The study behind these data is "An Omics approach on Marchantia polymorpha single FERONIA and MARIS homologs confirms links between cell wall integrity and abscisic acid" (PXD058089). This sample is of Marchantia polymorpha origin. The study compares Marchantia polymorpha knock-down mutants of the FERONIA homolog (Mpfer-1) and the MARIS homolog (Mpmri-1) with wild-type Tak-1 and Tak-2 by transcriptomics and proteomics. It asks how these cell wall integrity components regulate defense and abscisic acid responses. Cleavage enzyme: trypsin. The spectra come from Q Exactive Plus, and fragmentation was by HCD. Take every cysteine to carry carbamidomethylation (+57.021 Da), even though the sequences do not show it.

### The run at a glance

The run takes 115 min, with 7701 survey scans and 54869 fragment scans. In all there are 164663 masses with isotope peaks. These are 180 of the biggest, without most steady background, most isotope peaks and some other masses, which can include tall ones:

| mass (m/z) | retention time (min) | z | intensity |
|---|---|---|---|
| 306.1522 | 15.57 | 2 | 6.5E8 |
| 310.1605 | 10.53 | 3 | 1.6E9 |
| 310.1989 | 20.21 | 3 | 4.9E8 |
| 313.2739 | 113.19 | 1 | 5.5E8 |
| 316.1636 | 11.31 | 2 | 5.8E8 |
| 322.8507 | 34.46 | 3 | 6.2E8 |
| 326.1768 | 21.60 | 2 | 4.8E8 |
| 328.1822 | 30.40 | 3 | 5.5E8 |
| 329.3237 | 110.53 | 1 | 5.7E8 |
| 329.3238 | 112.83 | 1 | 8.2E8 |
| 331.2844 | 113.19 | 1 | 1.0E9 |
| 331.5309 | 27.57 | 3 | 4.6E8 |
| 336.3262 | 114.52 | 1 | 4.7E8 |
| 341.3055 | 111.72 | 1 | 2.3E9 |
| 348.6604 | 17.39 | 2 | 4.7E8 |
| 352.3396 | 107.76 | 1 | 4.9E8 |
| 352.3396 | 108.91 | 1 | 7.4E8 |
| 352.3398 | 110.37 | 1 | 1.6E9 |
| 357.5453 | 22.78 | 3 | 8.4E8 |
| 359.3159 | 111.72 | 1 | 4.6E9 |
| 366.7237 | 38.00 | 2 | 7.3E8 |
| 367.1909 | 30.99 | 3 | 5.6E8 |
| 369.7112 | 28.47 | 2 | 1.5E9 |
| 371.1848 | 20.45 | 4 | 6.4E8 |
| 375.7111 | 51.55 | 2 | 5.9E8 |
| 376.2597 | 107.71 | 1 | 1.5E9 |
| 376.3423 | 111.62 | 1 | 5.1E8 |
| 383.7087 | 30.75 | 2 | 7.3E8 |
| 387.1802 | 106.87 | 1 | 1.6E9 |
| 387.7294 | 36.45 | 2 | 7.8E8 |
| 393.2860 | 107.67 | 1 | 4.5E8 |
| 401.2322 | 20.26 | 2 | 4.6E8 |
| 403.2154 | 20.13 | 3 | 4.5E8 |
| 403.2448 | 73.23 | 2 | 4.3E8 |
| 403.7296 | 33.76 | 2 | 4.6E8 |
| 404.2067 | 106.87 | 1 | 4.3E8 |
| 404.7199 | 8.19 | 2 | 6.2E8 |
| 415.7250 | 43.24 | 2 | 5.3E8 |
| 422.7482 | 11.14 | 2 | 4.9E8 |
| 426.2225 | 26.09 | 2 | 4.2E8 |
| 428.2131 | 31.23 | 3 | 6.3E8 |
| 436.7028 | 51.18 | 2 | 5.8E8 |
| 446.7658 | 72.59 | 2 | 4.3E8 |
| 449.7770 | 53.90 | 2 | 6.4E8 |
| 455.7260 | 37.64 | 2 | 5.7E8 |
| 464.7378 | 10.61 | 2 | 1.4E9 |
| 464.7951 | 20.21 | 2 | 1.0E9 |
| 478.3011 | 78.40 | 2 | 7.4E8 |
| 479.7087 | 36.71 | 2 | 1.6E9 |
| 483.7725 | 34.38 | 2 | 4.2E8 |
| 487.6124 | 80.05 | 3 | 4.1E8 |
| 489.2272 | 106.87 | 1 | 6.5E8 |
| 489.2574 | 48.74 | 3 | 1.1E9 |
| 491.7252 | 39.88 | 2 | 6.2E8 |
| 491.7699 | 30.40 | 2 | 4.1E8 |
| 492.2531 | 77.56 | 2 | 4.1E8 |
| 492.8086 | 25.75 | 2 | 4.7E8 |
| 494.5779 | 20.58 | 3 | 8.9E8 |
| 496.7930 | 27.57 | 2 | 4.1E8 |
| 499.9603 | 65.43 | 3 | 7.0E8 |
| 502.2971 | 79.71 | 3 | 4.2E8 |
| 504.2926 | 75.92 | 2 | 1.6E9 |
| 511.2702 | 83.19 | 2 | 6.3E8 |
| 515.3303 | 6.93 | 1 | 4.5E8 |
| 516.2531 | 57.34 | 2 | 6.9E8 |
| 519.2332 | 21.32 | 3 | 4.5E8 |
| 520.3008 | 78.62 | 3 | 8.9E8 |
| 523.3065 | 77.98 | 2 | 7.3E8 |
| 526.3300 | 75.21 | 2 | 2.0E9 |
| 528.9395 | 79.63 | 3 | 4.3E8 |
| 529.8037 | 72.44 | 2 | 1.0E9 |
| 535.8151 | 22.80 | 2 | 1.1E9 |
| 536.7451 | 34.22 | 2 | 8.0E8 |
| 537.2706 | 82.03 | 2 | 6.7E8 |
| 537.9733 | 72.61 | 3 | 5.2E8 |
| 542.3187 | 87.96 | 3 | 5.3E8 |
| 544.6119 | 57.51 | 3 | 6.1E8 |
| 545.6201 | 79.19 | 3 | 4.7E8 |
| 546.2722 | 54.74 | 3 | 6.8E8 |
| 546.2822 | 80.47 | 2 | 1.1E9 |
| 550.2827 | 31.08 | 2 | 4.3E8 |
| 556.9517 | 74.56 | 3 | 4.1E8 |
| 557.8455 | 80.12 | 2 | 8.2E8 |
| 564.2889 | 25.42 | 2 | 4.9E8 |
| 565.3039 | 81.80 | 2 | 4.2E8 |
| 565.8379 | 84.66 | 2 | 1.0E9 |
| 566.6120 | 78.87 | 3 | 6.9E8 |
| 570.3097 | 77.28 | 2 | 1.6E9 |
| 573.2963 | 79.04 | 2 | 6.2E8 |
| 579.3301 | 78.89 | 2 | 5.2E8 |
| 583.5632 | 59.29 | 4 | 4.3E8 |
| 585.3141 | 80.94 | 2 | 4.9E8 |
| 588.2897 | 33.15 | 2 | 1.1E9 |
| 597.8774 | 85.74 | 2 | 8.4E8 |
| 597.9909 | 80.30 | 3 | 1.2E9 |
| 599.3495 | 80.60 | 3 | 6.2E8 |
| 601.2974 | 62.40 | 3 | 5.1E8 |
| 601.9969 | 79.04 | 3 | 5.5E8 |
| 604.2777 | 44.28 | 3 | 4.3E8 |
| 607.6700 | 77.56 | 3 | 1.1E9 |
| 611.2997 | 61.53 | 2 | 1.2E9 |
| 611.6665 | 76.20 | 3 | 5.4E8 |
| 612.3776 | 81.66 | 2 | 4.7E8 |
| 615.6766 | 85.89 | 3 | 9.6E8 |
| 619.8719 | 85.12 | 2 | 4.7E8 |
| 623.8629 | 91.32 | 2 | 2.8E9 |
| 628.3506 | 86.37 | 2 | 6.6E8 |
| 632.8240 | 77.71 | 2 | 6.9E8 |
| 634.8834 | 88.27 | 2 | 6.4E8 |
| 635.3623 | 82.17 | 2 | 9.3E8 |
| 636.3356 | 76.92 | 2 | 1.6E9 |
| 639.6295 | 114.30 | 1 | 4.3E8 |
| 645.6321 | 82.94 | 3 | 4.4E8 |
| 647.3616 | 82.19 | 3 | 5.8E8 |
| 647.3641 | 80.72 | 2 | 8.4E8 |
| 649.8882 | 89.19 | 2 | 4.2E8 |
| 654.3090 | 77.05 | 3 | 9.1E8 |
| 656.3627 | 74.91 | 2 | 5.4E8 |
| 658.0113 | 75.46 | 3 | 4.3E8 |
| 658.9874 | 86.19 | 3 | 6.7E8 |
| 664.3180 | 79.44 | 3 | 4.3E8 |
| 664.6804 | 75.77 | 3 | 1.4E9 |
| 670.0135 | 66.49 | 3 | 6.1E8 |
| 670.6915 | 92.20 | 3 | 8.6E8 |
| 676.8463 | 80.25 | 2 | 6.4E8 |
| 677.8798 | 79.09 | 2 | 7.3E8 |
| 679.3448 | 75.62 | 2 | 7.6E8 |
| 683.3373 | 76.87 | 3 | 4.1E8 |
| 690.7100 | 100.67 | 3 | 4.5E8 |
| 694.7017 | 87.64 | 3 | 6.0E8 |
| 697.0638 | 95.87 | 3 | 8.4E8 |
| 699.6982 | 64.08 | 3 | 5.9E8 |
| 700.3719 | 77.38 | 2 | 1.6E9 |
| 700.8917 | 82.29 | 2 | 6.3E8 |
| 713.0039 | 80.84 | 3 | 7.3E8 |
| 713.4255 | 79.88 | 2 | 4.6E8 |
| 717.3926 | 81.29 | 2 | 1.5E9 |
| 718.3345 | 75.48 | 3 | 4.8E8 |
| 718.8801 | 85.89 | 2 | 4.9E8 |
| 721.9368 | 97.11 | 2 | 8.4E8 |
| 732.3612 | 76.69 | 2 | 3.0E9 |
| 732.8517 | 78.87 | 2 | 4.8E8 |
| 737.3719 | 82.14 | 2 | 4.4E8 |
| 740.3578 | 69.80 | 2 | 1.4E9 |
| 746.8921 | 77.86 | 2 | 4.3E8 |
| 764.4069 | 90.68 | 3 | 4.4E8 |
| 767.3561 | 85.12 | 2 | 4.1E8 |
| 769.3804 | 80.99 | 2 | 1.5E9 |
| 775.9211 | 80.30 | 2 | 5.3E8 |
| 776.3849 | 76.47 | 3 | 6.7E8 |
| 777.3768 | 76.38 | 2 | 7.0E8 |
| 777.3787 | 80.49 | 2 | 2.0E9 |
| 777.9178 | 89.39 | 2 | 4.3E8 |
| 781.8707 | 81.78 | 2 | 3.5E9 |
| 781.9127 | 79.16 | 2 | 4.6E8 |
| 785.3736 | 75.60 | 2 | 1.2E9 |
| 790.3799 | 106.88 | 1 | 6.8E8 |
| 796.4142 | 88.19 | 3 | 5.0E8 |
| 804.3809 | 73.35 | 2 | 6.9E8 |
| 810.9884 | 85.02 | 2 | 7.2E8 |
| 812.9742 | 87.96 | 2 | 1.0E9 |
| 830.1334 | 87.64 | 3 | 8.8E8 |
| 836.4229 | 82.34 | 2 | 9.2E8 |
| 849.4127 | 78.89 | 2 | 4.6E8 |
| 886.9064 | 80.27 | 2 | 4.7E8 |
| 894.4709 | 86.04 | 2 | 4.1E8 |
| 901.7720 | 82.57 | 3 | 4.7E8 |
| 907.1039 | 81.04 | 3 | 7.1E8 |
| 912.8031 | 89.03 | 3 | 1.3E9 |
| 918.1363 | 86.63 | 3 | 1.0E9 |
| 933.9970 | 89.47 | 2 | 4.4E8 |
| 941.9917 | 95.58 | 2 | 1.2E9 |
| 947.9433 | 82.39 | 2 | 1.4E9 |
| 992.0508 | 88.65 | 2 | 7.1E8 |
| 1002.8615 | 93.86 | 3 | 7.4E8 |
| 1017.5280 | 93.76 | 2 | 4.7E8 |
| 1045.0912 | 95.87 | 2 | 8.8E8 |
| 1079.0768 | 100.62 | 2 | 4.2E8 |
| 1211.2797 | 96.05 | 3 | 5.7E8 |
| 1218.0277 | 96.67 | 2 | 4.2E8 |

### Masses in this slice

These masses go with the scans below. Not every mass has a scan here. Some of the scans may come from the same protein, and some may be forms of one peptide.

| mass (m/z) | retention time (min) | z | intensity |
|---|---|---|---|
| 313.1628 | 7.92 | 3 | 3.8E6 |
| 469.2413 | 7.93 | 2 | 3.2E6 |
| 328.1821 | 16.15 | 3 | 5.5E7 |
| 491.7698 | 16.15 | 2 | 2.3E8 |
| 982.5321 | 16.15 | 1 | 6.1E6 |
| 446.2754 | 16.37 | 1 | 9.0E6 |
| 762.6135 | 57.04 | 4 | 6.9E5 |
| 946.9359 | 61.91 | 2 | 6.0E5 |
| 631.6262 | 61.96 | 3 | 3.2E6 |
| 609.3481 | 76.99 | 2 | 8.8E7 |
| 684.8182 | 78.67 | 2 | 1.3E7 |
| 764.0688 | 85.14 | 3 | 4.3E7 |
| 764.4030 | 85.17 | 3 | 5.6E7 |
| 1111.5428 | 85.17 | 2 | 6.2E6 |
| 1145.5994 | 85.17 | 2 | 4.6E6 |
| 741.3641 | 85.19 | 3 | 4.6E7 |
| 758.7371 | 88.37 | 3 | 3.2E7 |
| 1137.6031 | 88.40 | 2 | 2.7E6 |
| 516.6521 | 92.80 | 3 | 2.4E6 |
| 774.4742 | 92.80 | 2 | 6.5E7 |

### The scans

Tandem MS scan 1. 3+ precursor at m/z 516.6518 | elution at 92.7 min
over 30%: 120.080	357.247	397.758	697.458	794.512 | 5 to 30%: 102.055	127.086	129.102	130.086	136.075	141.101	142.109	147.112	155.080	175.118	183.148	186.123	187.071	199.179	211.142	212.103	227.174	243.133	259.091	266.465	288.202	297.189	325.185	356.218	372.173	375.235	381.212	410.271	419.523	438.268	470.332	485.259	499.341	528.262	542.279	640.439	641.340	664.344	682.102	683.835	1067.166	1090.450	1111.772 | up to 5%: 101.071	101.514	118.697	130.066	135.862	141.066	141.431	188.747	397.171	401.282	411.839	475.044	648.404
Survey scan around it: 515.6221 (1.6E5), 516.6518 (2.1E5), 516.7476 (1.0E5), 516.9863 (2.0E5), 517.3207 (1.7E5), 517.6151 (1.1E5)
Call: LLEEVGLPGGLLPLK (confidence 0.99)
From: DUF538 family protein (AXG93_411s1170, A0A176VHA3)
Fragment ions: 102.06 (immonium E) | 127.09 (internal PG-CO) | 129.10 (y1-H2O) | 130.09 (y1-NH3) | 147.11 (y1) | 155.08 (internal PG) | 183.15 (internal LP-CO) | 199.18 (a2) | 211.14 (internal LP) | 212.10 (internal PGG) | 227.17 (b2) | 243.13 (internal LE) | 259.09 (internal EE) | 325.19 (internal GLPG) | 356.22 (b3) | 357.25 (y3) | 372.17 (internal LEE) | 397.76 (y8^2+) | 438.27 (internal PGGLL) | 470.33 (y4) | 485.26 (b4) | 640.44 (y6) | 641.34 (b6) | 697.46 (y7) | 794.51 (y8)

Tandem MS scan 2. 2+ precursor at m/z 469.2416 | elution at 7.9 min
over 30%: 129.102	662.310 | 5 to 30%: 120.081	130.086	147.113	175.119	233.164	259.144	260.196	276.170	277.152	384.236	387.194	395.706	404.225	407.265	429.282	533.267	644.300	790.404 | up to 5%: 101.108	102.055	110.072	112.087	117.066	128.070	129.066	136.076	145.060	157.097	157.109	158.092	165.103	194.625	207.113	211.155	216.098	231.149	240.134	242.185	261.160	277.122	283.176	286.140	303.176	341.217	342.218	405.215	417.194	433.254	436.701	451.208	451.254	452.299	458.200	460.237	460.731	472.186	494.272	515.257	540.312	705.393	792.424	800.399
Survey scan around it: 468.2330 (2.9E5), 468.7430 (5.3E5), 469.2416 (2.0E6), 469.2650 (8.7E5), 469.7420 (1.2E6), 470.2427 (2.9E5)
Call: FKEETGAR (confidence 0.98)
From: DEAD-box RNA helicase (AXG93_3309s1340, A0A176W4I0)
Fragment ions: 101.11 (immonium K) | 102.06 (immonium E) | 112.09 (immonium R-NH3) | 120.08 (immonium F) | 129.07 (internal GA) | 157.11 (y1-H2O) | 158.09 (y1-NH3) | 175.12 (y1) | 259.14 (b2-NH3) | 276.17 (b2) | 303.18 (y3) | 387.19 (y4-NH3) | 395.71 (y7^2+) | 404.23 (y4) | 405.22 (b3) | 460.24 (p-H2O^2+) | 460.73 (p-NH3^2+) | 515.26 (y5-H2O) | 533.27 (y5) | 644.30 (y6-H2O) | 662.31 (y6) | 790.40 (y7)

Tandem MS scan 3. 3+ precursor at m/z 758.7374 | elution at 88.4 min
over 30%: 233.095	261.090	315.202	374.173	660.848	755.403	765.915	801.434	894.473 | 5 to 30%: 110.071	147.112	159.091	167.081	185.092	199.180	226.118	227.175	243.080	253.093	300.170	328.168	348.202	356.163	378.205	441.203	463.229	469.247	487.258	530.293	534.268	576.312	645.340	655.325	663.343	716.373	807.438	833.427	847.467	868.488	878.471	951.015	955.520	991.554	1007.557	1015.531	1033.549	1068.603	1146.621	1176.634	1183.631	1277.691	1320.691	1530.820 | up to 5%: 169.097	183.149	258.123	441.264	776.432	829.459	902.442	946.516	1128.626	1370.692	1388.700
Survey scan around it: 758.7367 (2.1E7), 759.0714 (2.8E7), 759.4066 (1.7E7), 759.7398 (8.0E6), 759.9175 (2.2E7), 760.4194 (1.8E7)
Call: EMILWAPIHDISIPQSQPAK (confidence 0.99)
From: DUF538 family protein (AXG93_411s1170, A0A176VHA3)
Fragment ions: 110.07 (immonium H) | 147.11 (y1) | 159.09 (immonium W) | 169.10 (internal AP) | 199.18 (internal IL-CO) | 226.12 (internal PQ) | 227.18 (internal IL) | 233.10 (a2) | 243.08 (b2-H2O) | 253.09 (internal HD) | 258.12 (internal WA) | 261.09 (b2) | 300.17 (internal LW) | 315.20 (y3) | 348.20 (internal PIH) | 356.16 (b3-H2O) | 374.17 (b3) | 378.21 (y7^2+) | 463.23 (internal PIHD) | 469.25 (b4-H2O) | 487.26 (b4) | 530.29 (y5) | 576.31 (internal PIHDI) | 655.33 (b5-H2O) | 660.85 (y12^2+) | 663.34 (internal PIHDIS) | 755.40 (y7) | 765.92 (y14^2+) | 801.43 (y15^2+) | 868.49 (y8) | 894.47 (y16^2+) | 951.02 (y17^2+) | 955.52 (y9) | 1007.56 (y18^2+) | 1068.60 (y10) | 1183.63 (y11) | 1320.69 (y12) | 1388.70 (b12-H2O) | 1530.82 (y14)

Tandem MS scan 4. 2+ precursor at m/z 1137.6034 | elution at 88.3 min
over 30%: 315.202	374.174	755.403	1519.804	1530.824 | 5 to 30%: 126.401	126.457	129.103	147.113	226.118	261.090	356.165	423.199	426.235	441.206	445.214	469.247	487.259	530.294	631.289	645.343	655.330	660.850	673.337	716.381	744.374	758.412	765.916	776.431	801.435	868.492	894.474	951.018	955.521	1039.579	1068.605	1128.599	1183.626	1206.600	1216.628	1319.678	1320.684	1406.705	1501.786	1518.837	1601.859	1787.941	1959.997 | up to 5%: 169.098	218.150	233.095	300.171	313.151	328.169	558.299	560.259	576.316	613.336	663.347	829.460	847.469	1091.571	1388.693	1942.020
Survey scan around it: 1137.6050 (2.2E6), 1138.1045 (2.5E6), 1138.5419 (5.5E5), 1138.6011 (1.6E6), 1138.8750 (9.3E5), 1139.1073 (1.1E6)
The same neutral mass as scan 3, in a different charge state and at about the same time. The peaks in common include that scan's y11, y12, y12^2+, y14, y14^2+, y15^2+, y16^2+ and y17^2+.
Call: EMILWAPIHDISIPQSQPAK (confidence 0.99)
From: DUF538 family protein (AXG93_411s1170, A0A176VHA3)
Fragment ions: 129.10 (y1-H2O) | 147.11 (y1) | 169.10 (internal AP) | 218.15 (y2) | 226.12 (internal PQ) | 233.10 (a2) | 261.09 (b2) | 300.17 (internal LW) | 313.15 (internal PQS) | 315.20 (y3) | 356.17 (b3-H2O) | 374.17 (b3) | 426.24 (y4-NH3) | 441.21 (internal PQSQ) | 469.25 (b4-H2O) | 487.26 (b4) | 530.29 (y5) | 576.32 (internal PIHDI) | 645.34 (a5) | 655.33 (b5-H2O) | 660.85 (y12^2+) | 663.35 (internal PIHDIS) | 673.34 (b5) | 716.38 (a6) | 744.37 (b6) | 755.40 (y7) | 765.92 (y14^2+) | 801.44 (y15^2+) | 868.49 (y8) | 894.47 (y16^2+) | 951.02 (y17^2+) | 955.52 (y9) | 1068.61 (y10) | 1091.57 (b9) | 1128.60 (p-H2O^2+) | 1183.63 (y11) | 1206.60 (b10) | 1319.68 (b11) | 1320.68 (y12) | 1388.69 (b12-H2O) | 1406.71 (b12) | 1501.79 (b13-H2O) | 1519.80 (b13) | 1530.82 (y14) | 1601.86 (y15) | 1787.94 (y16) | 1960.00 (b17)

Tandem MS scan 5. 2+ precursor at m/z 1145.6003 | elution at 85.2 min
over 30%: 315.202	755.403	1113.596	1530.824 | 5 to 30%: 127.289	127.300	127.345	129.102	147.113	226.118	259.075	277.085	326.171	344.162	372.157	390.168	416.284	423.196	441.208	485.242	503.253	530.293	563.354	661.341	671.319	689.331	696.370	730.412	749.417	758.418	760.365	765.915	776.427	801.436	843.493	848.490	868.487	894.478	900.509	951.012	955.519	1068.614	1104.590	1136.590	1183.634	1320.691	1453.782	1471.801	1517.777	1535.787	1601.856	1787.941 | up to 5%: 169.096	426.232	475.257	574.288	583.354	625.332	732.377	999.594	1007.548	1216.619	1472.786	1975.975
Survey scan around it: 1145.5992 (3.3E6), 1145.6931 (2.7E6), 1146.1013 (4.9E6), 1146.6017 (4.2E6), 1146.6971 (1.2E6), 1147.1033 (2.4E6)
Compared with scan 4, this peptide measures about 15.99 Da heavier. The peaks in common include that scan's y12, y14, y14^2+, y15, y15^2+, y16, y16^2+ and y17^2+. Moved by the same mass: scan 4's b2 to 277.09, b3 to 390.17, b4 to 503.25, b5 to 689.33, b6 to 760.37.
Call: EM(+15.99)ILWAPIHDISIPQSQPAK (confidence 0.99)
From: DUF538 family protein (AXG93_411s1170, A0A176VHA3)
Fragment ions: 129.10 (y1-H2O) | 147.11 (y1) | 169.10 (internal AP) | 226.12 (internal PQ) | 259.08 (b2-H2O) | 277.09 (b2) | 315.20 (y3) | 326.17 (b3-CH4SO) | 372.16 (b3-H2O) | 390.17 (b3) | 426.23 (y4-NH3) | 441.21 (internal PQSQ) | 475.26 (a4) | 485.24 (b4-H2O) | 503.25 (b4) | 530.29 (y5) | 625.33 (b5-CH4SO) | 661.34 (a5) | 671.32 (b5-H2O) | 689.33 (b5) | 696.37 (b6-CH4SO) | 732.38 (a6) | 755.40 (y7) | 760.37 (b6) | 765.92 (y14^2+) | 801.44 (y15^2+) | 868.49 (y8) | 894.48 (y16^2+) | 951.01 (y17^2+) | 955.52 (y9) | 1007.55 (y18^2+) | 1113.60 (p-CH4SO^2+) | 1136.59 (p-H2O^2+) | 1183.63 (y11) | 1320.69 (y12) | 1517.78 (b13-H2O) | 1530.82 (y14) | 1535.79 (b13) | 1601.86 (y15) | 1787.94 (y16) | 1975.98 (b17)

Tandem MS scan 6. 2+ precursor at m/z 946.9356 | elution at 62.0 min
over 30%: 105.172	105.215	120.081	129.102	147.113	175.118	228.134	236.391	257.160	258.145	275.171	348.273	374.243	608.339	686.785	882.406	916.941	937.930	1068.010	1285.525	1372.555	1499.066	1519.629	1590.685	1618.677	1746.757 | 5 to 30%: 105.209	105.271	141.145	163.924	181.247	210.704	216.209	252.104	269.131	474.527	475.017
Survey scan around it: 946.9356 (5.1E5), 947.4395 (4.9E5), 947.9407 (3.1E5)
Call: ERYAGSEFTEDSFVQK (confidence 0.90)
From: PII protein (AXG93_3233s1050, A0A176WE07)
Fragment ions: 120.08 (immonium F) | 129.10 (y1-H2O) | 147.11 (y1) | 228.13 (internal VQ) | 257.16 (y2-H2O) | 258.15 (y2-NH3) | 275.17 (y2) | 374.24 (y3) | 608.34 (y5) | 686.79 (b12^2+) | 882.41 (y15^2+) | 937.93 (p-H2O^2+) | 1285.53 (b11) | 1372.56 (b12) | 1519.63 (b13) | 1590.69 (y14-NH3) | 1618.68 (b14) | 1746.76 (b15)

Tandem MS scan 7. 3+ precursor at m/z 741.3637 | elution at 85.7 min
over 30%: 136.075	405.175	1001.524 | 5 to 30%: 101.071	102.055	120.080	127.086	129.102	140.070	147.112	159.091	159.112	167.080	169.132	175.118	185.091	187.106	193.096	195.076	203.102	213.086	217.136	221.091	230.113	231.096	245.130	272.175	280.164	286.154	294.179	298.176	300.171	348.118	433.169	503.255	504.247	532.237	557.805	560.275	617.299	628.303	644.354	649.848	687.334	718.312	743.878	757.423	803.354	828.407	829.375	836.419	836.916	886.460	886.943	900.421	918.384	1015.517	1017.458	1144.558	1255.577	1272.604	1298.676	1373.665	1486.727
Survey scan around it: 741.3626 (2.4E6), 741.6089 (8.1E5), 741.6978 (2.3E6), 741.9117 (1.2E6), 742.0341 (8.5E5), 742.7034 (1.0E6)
Call: ETGYVWITQEEEINHVFK (confidence 0.99)
From: DUF538 family protein (AXG93_411s1170, A0A176VHA3)
Fragment ions: 101.07 (immonium Q) | 102.06 (a1) | 120.08 (immonium F) | 129.10 (y1-H2O) | 136.08 (immonium Y) | 147.11 (y1) | 159.09 (immonium W) | 193.10 (internal GY-CO) | 203.10 (a2) | 213.09 (b2-H2O) | 221.09 (internal GY) | 230.11 (internal TQ) | 231.10 (b2) | 272.18 (internal WI-CO) | 286.15 (internal VW) | 294.18 (y2) | 300.17 (internal WI) | 433.17 (b4-H2O) | 532.24 (b5-H2O) | 628.30 (y10-NH3^2+) | 644.35 (y5) | 687.33 (y11^2+) | 718.31 (b6-H2O) | 743.88 (y12^2+) | 757.42 (y6) | 828.41 (y13-NH3^2+) | 836.92 (y13^2+) | 886.46 (y14^2+) | 1015.52 (y8) | 1144.56 (y9) | 1255.58 (y10-NH3) | 1272.60 (y10) | 1373.67 (y11)

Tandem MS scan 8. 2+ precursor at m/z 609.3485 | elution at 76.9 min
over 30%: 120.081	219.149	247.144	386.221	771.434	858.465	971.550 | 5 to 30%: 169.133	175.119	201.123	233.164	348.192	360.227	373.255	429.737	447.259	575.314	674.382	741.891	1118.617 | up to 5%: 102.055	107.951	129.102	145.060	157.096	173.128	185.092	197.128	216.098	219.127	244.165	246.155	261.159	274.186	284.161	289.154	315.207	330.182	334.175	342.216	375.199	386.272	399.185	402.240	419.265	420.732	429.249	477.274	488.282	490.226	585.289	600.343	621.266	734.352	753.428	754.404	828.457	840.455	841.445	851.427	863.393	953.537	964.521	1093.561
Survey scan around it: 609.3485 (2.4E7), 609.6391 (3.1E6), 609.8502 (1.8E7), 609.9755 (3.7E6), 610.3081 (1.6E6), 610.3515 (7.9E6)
Call: VFISPVSDVVR (confidence 0.99)
From: PII protein (AXG93_3233s1050, A0A176WE07)
Fragment ions: 120.08 (immonium F) | 157.10 (internal SP-CO) | 169.13 (internal PV-CO) | 173.13 (internal IS-CO) | 175.12 (y1) | 185.09 (internal SP) | 197.13 (internal PV) | 201.12 (internal IS) | 219.15 (a2) | 233.16 (internal FI-CO) | 247.14 (b2) | 261.16 (internal FI) | 274.19 (y2) | 284.16 (internal SPV) | 330.18 (internal FIS-H2O) | 342.22 (b3-H2O) | 348.19 (internal FIS) | 360.23 (b3) | 373.26 (y3) | 386.22 (y7^2+) | 399.19 (internal PVSD) | 419.27 (a4) | 420.73 (y8-H2O^2+) | 429.25 (b4-H2O) | 429.74 (y8^2+) | 447.26 (b4) | 477.27 (y9-H2O^2+) | 488.28 (y4) | 575.31 (y5) | 600.34 (p-H2O^2+) | 674.38 (y6) | 753.43 (y7-H2O) | 754.40 (y7-NH3) | 771.43 (y7) | 840.46 (y8-H2O) | 841.45 (y8-NH3) | 858.47 (y8) | 953.54 (y9-H2O) | 971.55 (y9) | 1118.62 (y10)
Likely co-fragmented peptide: SGAEPRPGVLELMDEAR/3 at m/z 609.64, with 145.06 (b2) | 216.10 (b3) | 246.16 (y2) | 375.20 (y3) | 490.23 (y4) | 621.27 (y5) | 734.35 (y6) | 863.39 (y7) | 964.52 (b10) | 1093.56 (b11)

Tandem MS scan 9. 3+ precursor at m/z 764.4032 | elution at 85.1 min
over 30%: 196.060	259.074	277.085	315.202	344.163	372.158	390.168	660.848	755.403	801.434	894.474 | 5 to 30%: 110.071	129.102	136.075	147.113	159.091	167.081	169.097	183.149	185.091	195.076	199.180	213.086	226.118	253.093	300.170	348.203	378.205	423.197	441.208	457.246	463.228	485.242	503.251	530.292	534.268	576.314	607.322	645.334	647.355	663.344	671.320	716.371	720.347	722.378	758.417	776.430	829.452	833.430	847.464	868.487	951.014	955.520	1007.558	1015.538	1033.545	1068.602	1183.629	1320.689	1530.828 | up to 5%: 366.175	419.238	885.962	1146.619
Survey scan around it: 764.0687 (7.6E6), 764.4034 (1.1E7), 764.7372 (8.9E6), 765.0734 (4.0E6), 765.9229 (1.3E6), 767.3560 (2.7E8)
Call: EM(+15.99)ILWAPIHDISIPQSQPAK isolated at M+1 (confidence 0.99)
From: DUF538 family protein (AXG93_411s1170, A0A176VHA3)
Fragment ions: 110.07 (immonium H) | 129.10 (y1-H2O) | 147.11 (y1) | 159.09 (immonium W) | 169.10 (internal AP) | 213.09 (b2-CH4SO) | 226.12 (internal PQ) | 253.09 (internal HD) | 259.07 (b2-H2O) | 277.09 (b2) | 300.17 (internal LW) | 315.20 (y3) | 348.20 (internal PIH) | 366.18 (internal IHD) | 372.16 (b3-H2O) | 378.21 (y7^2+) | 390.17 (b3) | 419.24 (internal APIH) | 441.21 (internal PQSQ) | 463.23 (internal PIHD) | 485.24 (b4-H2O) | 503.25 (b4) | 530.29 (y5) | 576.31 (internal PIHDI) | 660.85 (y12^2+) | 663.34 (internal PIHDIS) | 671.32 (b5-H2O) | 755.40 (y7) | 801.43 (y15^2+) | 868.49 (y8) | 885.96 (y16-NH3^2+) | 894.47 (y16^2+) | 951.01 (y17^2+) | 955.52 (y9) | 1007.56 (y18^2+) | 1068.60 (y10) | 1183.63 (y11) | 1320.69 (y12) | 1530.83 (y14)

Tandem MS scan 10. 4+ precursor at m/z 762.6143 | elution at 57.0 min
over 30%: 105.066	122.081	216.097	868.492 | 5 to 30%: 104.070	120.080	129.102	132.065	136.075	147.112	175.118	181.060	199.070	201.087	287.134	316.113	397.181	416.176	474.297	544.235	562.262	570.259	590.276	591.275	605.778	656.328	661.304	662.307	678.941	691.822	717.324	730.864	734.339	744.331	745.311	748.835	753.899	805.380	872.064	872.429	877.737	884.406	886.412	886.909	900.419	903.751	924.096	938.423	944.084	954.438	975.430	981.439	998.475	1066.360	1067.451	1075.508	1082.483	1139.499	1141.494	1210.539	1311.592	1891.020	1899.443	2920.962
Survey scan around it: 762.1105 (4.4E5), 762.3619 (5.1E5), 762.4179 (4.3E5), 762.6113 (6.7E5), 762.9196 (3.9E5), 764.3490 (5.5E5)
Call: none found

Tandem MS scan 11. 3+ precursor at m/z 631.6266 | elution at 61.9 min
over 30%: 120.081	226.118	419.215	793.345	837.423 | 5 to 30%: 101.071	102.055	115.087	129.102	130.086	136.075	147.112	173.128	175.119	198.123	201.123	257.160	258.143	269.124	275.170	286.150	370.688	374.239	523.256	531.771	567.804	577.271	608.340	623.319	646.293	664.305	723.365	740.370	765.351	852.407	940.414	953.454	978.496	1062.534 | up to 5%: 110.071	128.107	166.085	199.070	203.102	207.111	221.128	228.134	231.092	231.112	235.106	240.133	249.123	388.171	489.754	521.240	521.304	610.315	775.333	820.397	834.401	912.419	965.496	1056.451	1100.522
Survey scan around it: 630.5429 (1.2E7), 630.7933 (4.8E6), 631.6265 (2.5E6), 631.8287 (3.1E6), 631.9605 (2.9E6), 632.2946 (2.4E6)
Same neutral mass as scan 6, in a different charge state and at about the same time. Recurring here: that scan's y1, y2, y3 and y5.
Call: ERYAGSEFTEDSFVQK (confidence 0.99)
From: PII protein (AXG93_3233s1050, A0A176WE07)
Fragment ions: 101.07 (immonium Q) | 102.06 (a1) | 120.08 (immonium F) | 129.10 (y1-H2O) | 130.09 (y1-NH3) | 136.08 (immonium Y) | 147.11 (y1) | 257.16 (y2-H2O) | 258.14 (y2-NH3) | 269.12 (b2-NH3) | 275.17 (y2) | 286.15 (b2) | 374.24 (y3) | 388.17 (b7-H2O^2+) | 521.30 (y4) | 577.27 (b5) | 608.34 (y5) | 646.29 (b6-H2O) | 664.31 (b6) | 723.37 (y6) | 765.35 (a7) | 775.33 (b7-H2O) | 793.35 (b7) | 834.40 (y7-H2O) | 852.41 (y7) | 912.42 (a8) | 940.41 (b8) | 953.45 (y8) | 1100.52 (y9)

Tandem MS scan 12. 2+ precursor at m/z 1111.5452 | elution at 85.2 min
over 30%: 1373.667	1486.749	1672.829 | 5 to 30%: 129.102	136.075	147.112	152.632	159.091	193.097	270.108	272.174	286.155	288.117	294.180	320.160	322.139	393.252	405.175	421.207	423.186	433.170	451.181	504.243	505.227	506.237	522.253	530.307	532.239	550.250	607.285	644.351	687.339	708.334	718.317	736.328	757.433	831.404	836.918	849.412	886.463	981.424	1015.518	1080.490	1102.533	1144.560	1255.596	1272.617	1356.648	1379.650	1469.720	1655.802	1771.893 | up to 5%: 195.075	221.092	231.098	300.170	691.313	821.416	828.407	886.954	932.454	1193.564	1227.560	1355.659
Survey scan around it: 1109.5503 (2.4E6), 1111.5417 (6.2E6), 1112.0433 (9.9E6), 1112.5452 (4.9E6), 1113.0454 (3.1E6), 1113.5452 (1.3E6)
Same neutral mass as scan 7, at another charge. Recurring here: that scan's y5, y6, y8, y9, y10, y11, y11^2+ and y13^2+.
Call: ETGYVWITQEEEINHVFK (confidence 0.99)
From: DUF538 family protein (AXG93_411s1170, A0A176VHA3)
Fragment ions: 129.10 (y1-H2O) | 136.08 (immonium Y) | 147.11 (y1) | 159.09 (immonium W) | 193.10 (internal GY-CO) | 221.09 (internal GY) | 231.10 (b2) | 270.11 (b3-H2O) | 272.17 (internal WI-CO) | 286.16 (internal VW) | 288.12 (b3) | 294.18 (y2) | 300.17 (internal WI) | 320.16 (internal GYV) | 322.14 (internal TGY) | 393.25 (y3) | 421.21 (internal TGYV) | 423.19 (a4) | 433.17 (b4-H2O) | 451.18 (b4) | 506.24 (internal GYVW) | 522.25 (a5) | 530.31 (y4) | 532.24 (b5-H2O) | 550.25 (b5) | 644.35 (y5) | 687.34 (y11^2+) | 708.33 (a6) | 718.32 (b6-H2O) | 736.33 (b6) | 757.43 (y6) | 821.42 (a7) | 828.41 (y13-NH3^2+) | 831.40 (b7-H2O) | 836.92 (y13^2+) | 849.41 (b7) | 932.45 (b8-H2O) | 1015.52 (y8) | 1102.53 (p-H2O^2+) | 1144.56 (y9) | 1255.60 (y10-NH3) | 1272.62 (y10) | 1355.66 (y11-H2O) | 1356.65 (y11-NH3) | 1373.67 (y11) | 1469.72 (y12-NH3) | 1486.75 (y12) | 1655.80 (y13-NH3) | 1672.83 (y13) | 1771.89 (y14)

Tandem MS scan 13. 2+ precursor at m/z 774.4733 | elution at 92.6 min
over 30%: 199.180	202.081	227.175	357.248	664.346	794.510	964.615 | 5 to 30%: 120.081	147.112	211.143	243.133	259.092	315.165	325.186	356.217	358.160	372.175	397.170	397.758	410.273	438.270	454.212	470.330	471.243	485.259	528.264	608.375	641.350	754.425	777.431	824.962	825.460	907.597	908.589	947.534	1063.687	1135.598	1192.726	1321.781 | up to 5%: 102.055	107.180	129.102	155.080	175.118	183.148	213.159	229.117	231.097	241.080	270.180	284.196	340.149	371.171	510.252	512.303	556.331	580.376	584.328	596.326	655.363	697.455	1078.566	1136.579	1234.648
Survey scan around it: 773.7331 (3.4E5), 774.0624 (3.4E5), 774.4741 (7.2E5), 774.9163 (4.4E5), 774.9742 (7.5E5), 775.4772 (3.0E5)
Same neutral mass as scan 1, at another charge and at about the same time. The peaks in common include that scan's b4, b6, y1, y3, y4, y7, y8 and y8^2+.
Call: LLEEVGLPGGLLPLK (confidence 0.99)
From: DUF538 family protein (AXG93_411s1170, A0A176VHA3)
Fragment ions: 102.06 (immonium E) | 129.10 (y1-H2O) | 147.11 (y1) | 155.08 (internal PG) | 183.15 (internal LP-CO) | 199.18 (a2) | 211.14 (internal LP) | 227.18 (b2) | 229.12 (internal EV) | 231.10 (internal EE-CO) | 241.08 (internal EE-H2O) | 243.13 (internal LE) | 259.09 (internal EE) | 270.18 (internal VGL) | 284.20 (internal GLL) | 325.19 (internal GLPG) | 340.15 (internal EEV-H2O) | 356.22 (b3) | 357.25 (y3) | 358.16 (internal EEV) | 372.18 (internal LEE) | 397.76 (y8^2+) | 438.27 (internal PGGLL) | 470.33 (y4) | 471.24 (internal LEEV) | 485.26 (b4) | 556.33 (a5) | 584.33 (b5) | 641.35 (b6) | 697.46 (y7) | 754.43 (b7) | 794.51 (y8) | 907.60 (y9) | 964.62 (y10) | 1063.69 (y11) | 1192.73 (y12)

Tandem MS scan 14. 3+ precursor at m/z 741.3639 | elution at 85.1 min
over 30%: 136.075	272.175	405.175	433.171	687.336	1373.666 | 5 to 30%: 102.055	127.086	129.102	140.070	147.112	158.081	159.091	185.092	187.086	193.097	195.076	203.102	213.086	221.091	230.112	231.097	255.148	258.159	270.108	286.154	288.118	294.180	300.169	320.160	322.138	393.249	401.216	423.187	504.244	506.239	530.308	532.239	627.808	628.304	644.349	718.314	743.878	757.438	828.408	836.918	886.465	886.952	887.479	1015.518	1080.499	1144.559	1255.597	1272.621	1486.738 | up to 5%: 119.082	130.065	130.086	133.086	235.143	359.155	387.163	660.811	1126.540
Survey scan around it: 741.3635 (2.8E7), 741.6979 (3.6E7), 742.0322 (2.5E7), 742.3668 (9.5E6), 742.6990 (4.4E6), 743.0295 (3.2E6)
The same precursor as scan 7. The peaks in common include scan 7's y6, y8, y9, y10, y11, y11^2+, y12^2+ and y13^2+.
Call: ETGYVWITQEEEINHVFK (confidence 0.99)
From: DUF538 family protein (AXG93_411s1170, A0A176VHA3)
Fragment ions: 102.06 (a1) | 129.10 (y1-H2O) | 130.09 (y1-NH3) | 136.08 (immonium Y) | 147.11 (y1) | 159.09 (immonium W) | 193.10 (internal GY-CO) | 203.10 (a2) | 213.09 (b2-H2O) | 221.09 (internal GY) | 230.11 (internal TQ) | 231.10 (b2) | 258.16 (internal VW-CO) | 270.11 (b3-H2O) | 272.18 (internal WI-CO) | 286.15 (internal VW) | 288.12 (b3) | 294.18 (y2) | 300.17 (internal WI) | 320.16 (internal GYV) | 322.14 (internal TGY) | 359.16 (internal TQE) | 393.25 (y3) | 401.22 (internal WIT) | 433.17 (b4-H2O) | 506.24 (internal GYVW) | 530.31 (y4) | 532.24 (b5-H2O) | 627.81 (y10-H2O^2+) | 628.30 (y10-NH3^2+) | 644.35 (y5) | 687.34 (y11^2+) | 718.31 (b6-H2O) | 743.88 (y12^2+) | 757.44 (y6) | 828.41 (y13-NH3^2+) | 836.92 (y13^2+) | 1015.52 (y8) | 1126.54 (y9-H2O) | 1144.56 (y9) | 1255.60 (y10-NH3) | 1272.62 (y10) | 1373.67 (y11) | 1486.74 (y12)

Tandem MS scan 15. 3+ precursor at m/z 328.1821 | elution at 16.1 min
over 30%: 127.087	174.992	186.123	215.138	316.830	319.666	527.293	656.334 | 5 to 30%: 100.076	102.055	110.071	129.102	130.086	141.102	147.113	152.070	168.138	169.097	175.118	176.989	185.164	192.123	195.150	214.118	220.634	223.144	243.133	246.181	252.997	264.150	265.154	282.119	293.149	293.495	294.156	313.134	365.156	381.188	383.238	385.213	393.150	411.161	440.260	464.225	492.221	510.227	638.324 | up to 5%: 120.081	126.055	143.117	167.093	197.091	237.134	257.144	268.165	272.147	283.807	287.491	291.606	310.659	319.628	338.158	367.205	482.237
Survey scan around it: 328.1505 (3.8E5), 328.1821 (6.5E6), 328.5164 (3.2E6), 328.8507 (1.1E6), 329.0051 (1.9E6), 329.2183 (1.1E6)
Call: NVIESGHVK (confidence 0.99)
From: DUF538 family protein (AXG93_411s1170, A0A176VHA3)
Fragment ions: 102.06 (immonium E) | 110.07 (immonium H) | 129.10 (y1-H2O) | 130.09 (y1-NH3) | 147.11 (y1) | 186.12 (a2) | 192.12 (y3^2+) | 197.09 (b2-NH3) | 214.12 (b2) | 215.14 (internal IE-CO) | 220.63 (y4^2+) | 237.13 (internal HV) | 243.13 (internal IE) | 246.18 (y2) | 257.14 (y7^3+) | 264.15 (y5^2+) | 282.12 (internal SGH) | 294.16 (internal GHV) | 319.67 (y6-H2O^2+) | 381.19 (internal SGHV) | 383.24 (y3) | 385.21 (y7^2+) | 411.16 (internal ESGH) | 440.26 (y4) | 527.29 (y5) | 638.32 (y6-H2O) | 656.33 (y6)

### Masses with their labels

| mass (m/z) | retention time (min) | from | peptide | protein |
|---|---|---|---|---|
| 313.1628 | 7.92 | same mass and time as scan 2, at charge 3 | FKEETGAR | DEAD-box RNA helicase (A0A176W4I0) |
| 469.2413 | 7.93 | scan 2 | FKEETGAR | DEAD-box RNA helicase (A0A176W4I0) |
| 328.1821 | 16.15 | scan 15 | NVIESGHVK | DUF538 family protein (A0A176VHA3) |
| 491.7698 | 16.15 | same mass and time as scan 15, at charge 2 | NVIESGHVK | DUF538 family protein (A0A176VHA3) |
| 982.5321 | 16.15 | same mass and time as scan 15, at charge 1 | NVIESGHVK | DUF538 family protein (A0A176VHA3) |
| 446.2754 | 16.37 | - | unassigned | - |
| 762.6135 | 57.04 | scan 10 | unassigned | - |
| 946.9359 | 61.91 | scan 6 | ERYAGSEFTEDSFVQK | PII protein (A0A176WE07) |
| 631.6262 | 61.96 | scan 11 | ERYAGSEFTEDSFVQK | PII protein (A0A176WE07) |
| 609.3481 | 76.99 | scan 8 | VFISPVSDVVR | PII protein (A0A176WE07) |
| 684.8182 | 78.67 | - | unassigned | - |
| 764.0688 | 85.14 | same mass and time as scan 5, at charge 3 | EM(+15.99)ILWAPIHDISIPQSQPAK | DUF538 family protein (A0A176VHA3) |
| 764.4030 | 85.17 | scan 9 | EM(+15.99)ILWAPIHDISIPQSQPAK isolated at M+1 | DUF538 family protein (A0A176VHA3) |
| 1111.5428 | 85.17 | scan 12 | ETGYVWITQEEEINHVFK | DUF538 family protein (A0A176VHA3) |
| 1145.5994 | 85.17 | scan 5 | EM(+15.99)ILWAPIHDISIPQSQPAK | DUF538 family protein (A0A176VHA3) |
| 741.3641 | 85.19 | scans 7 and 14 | ETGYVWITQEEEINHVFK | DUF538 family protein (A0A176VHA3) |
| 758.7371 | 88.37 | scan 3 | EMILWAPIHDISIPQSQPAK | DUF538 family protein (A0A176VHA3) |
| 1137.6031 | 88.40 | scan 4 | EMILWAPIHDISIPQSQPAK | DUF538 family protein (A0A176VHA3) |
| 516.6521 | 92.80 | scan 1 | LLEEVGLPGGLLPLK | DUF538 family protein (A0A176VHA3) |
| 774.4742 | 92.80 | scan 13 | LLEEVGLPGGLLPLK | DUF538 family protein (A0A176VHA3) |

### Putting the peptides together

- Scans 1, 3, 4, 5, 7, 9, 12, 13, 14 and 15: 4 peptides of DUF538 family protein (AXG93_411s1170, A0A176VHA3). These scans cover residues 170-211 and 242-261 of its 283 residues.
- Scans 6, 8 and 11: 2 peptides of PII protein (AXG93_3233s1050, A0A176WE07). These scans cover residues 169-184 and 217-227 of its 253 residues.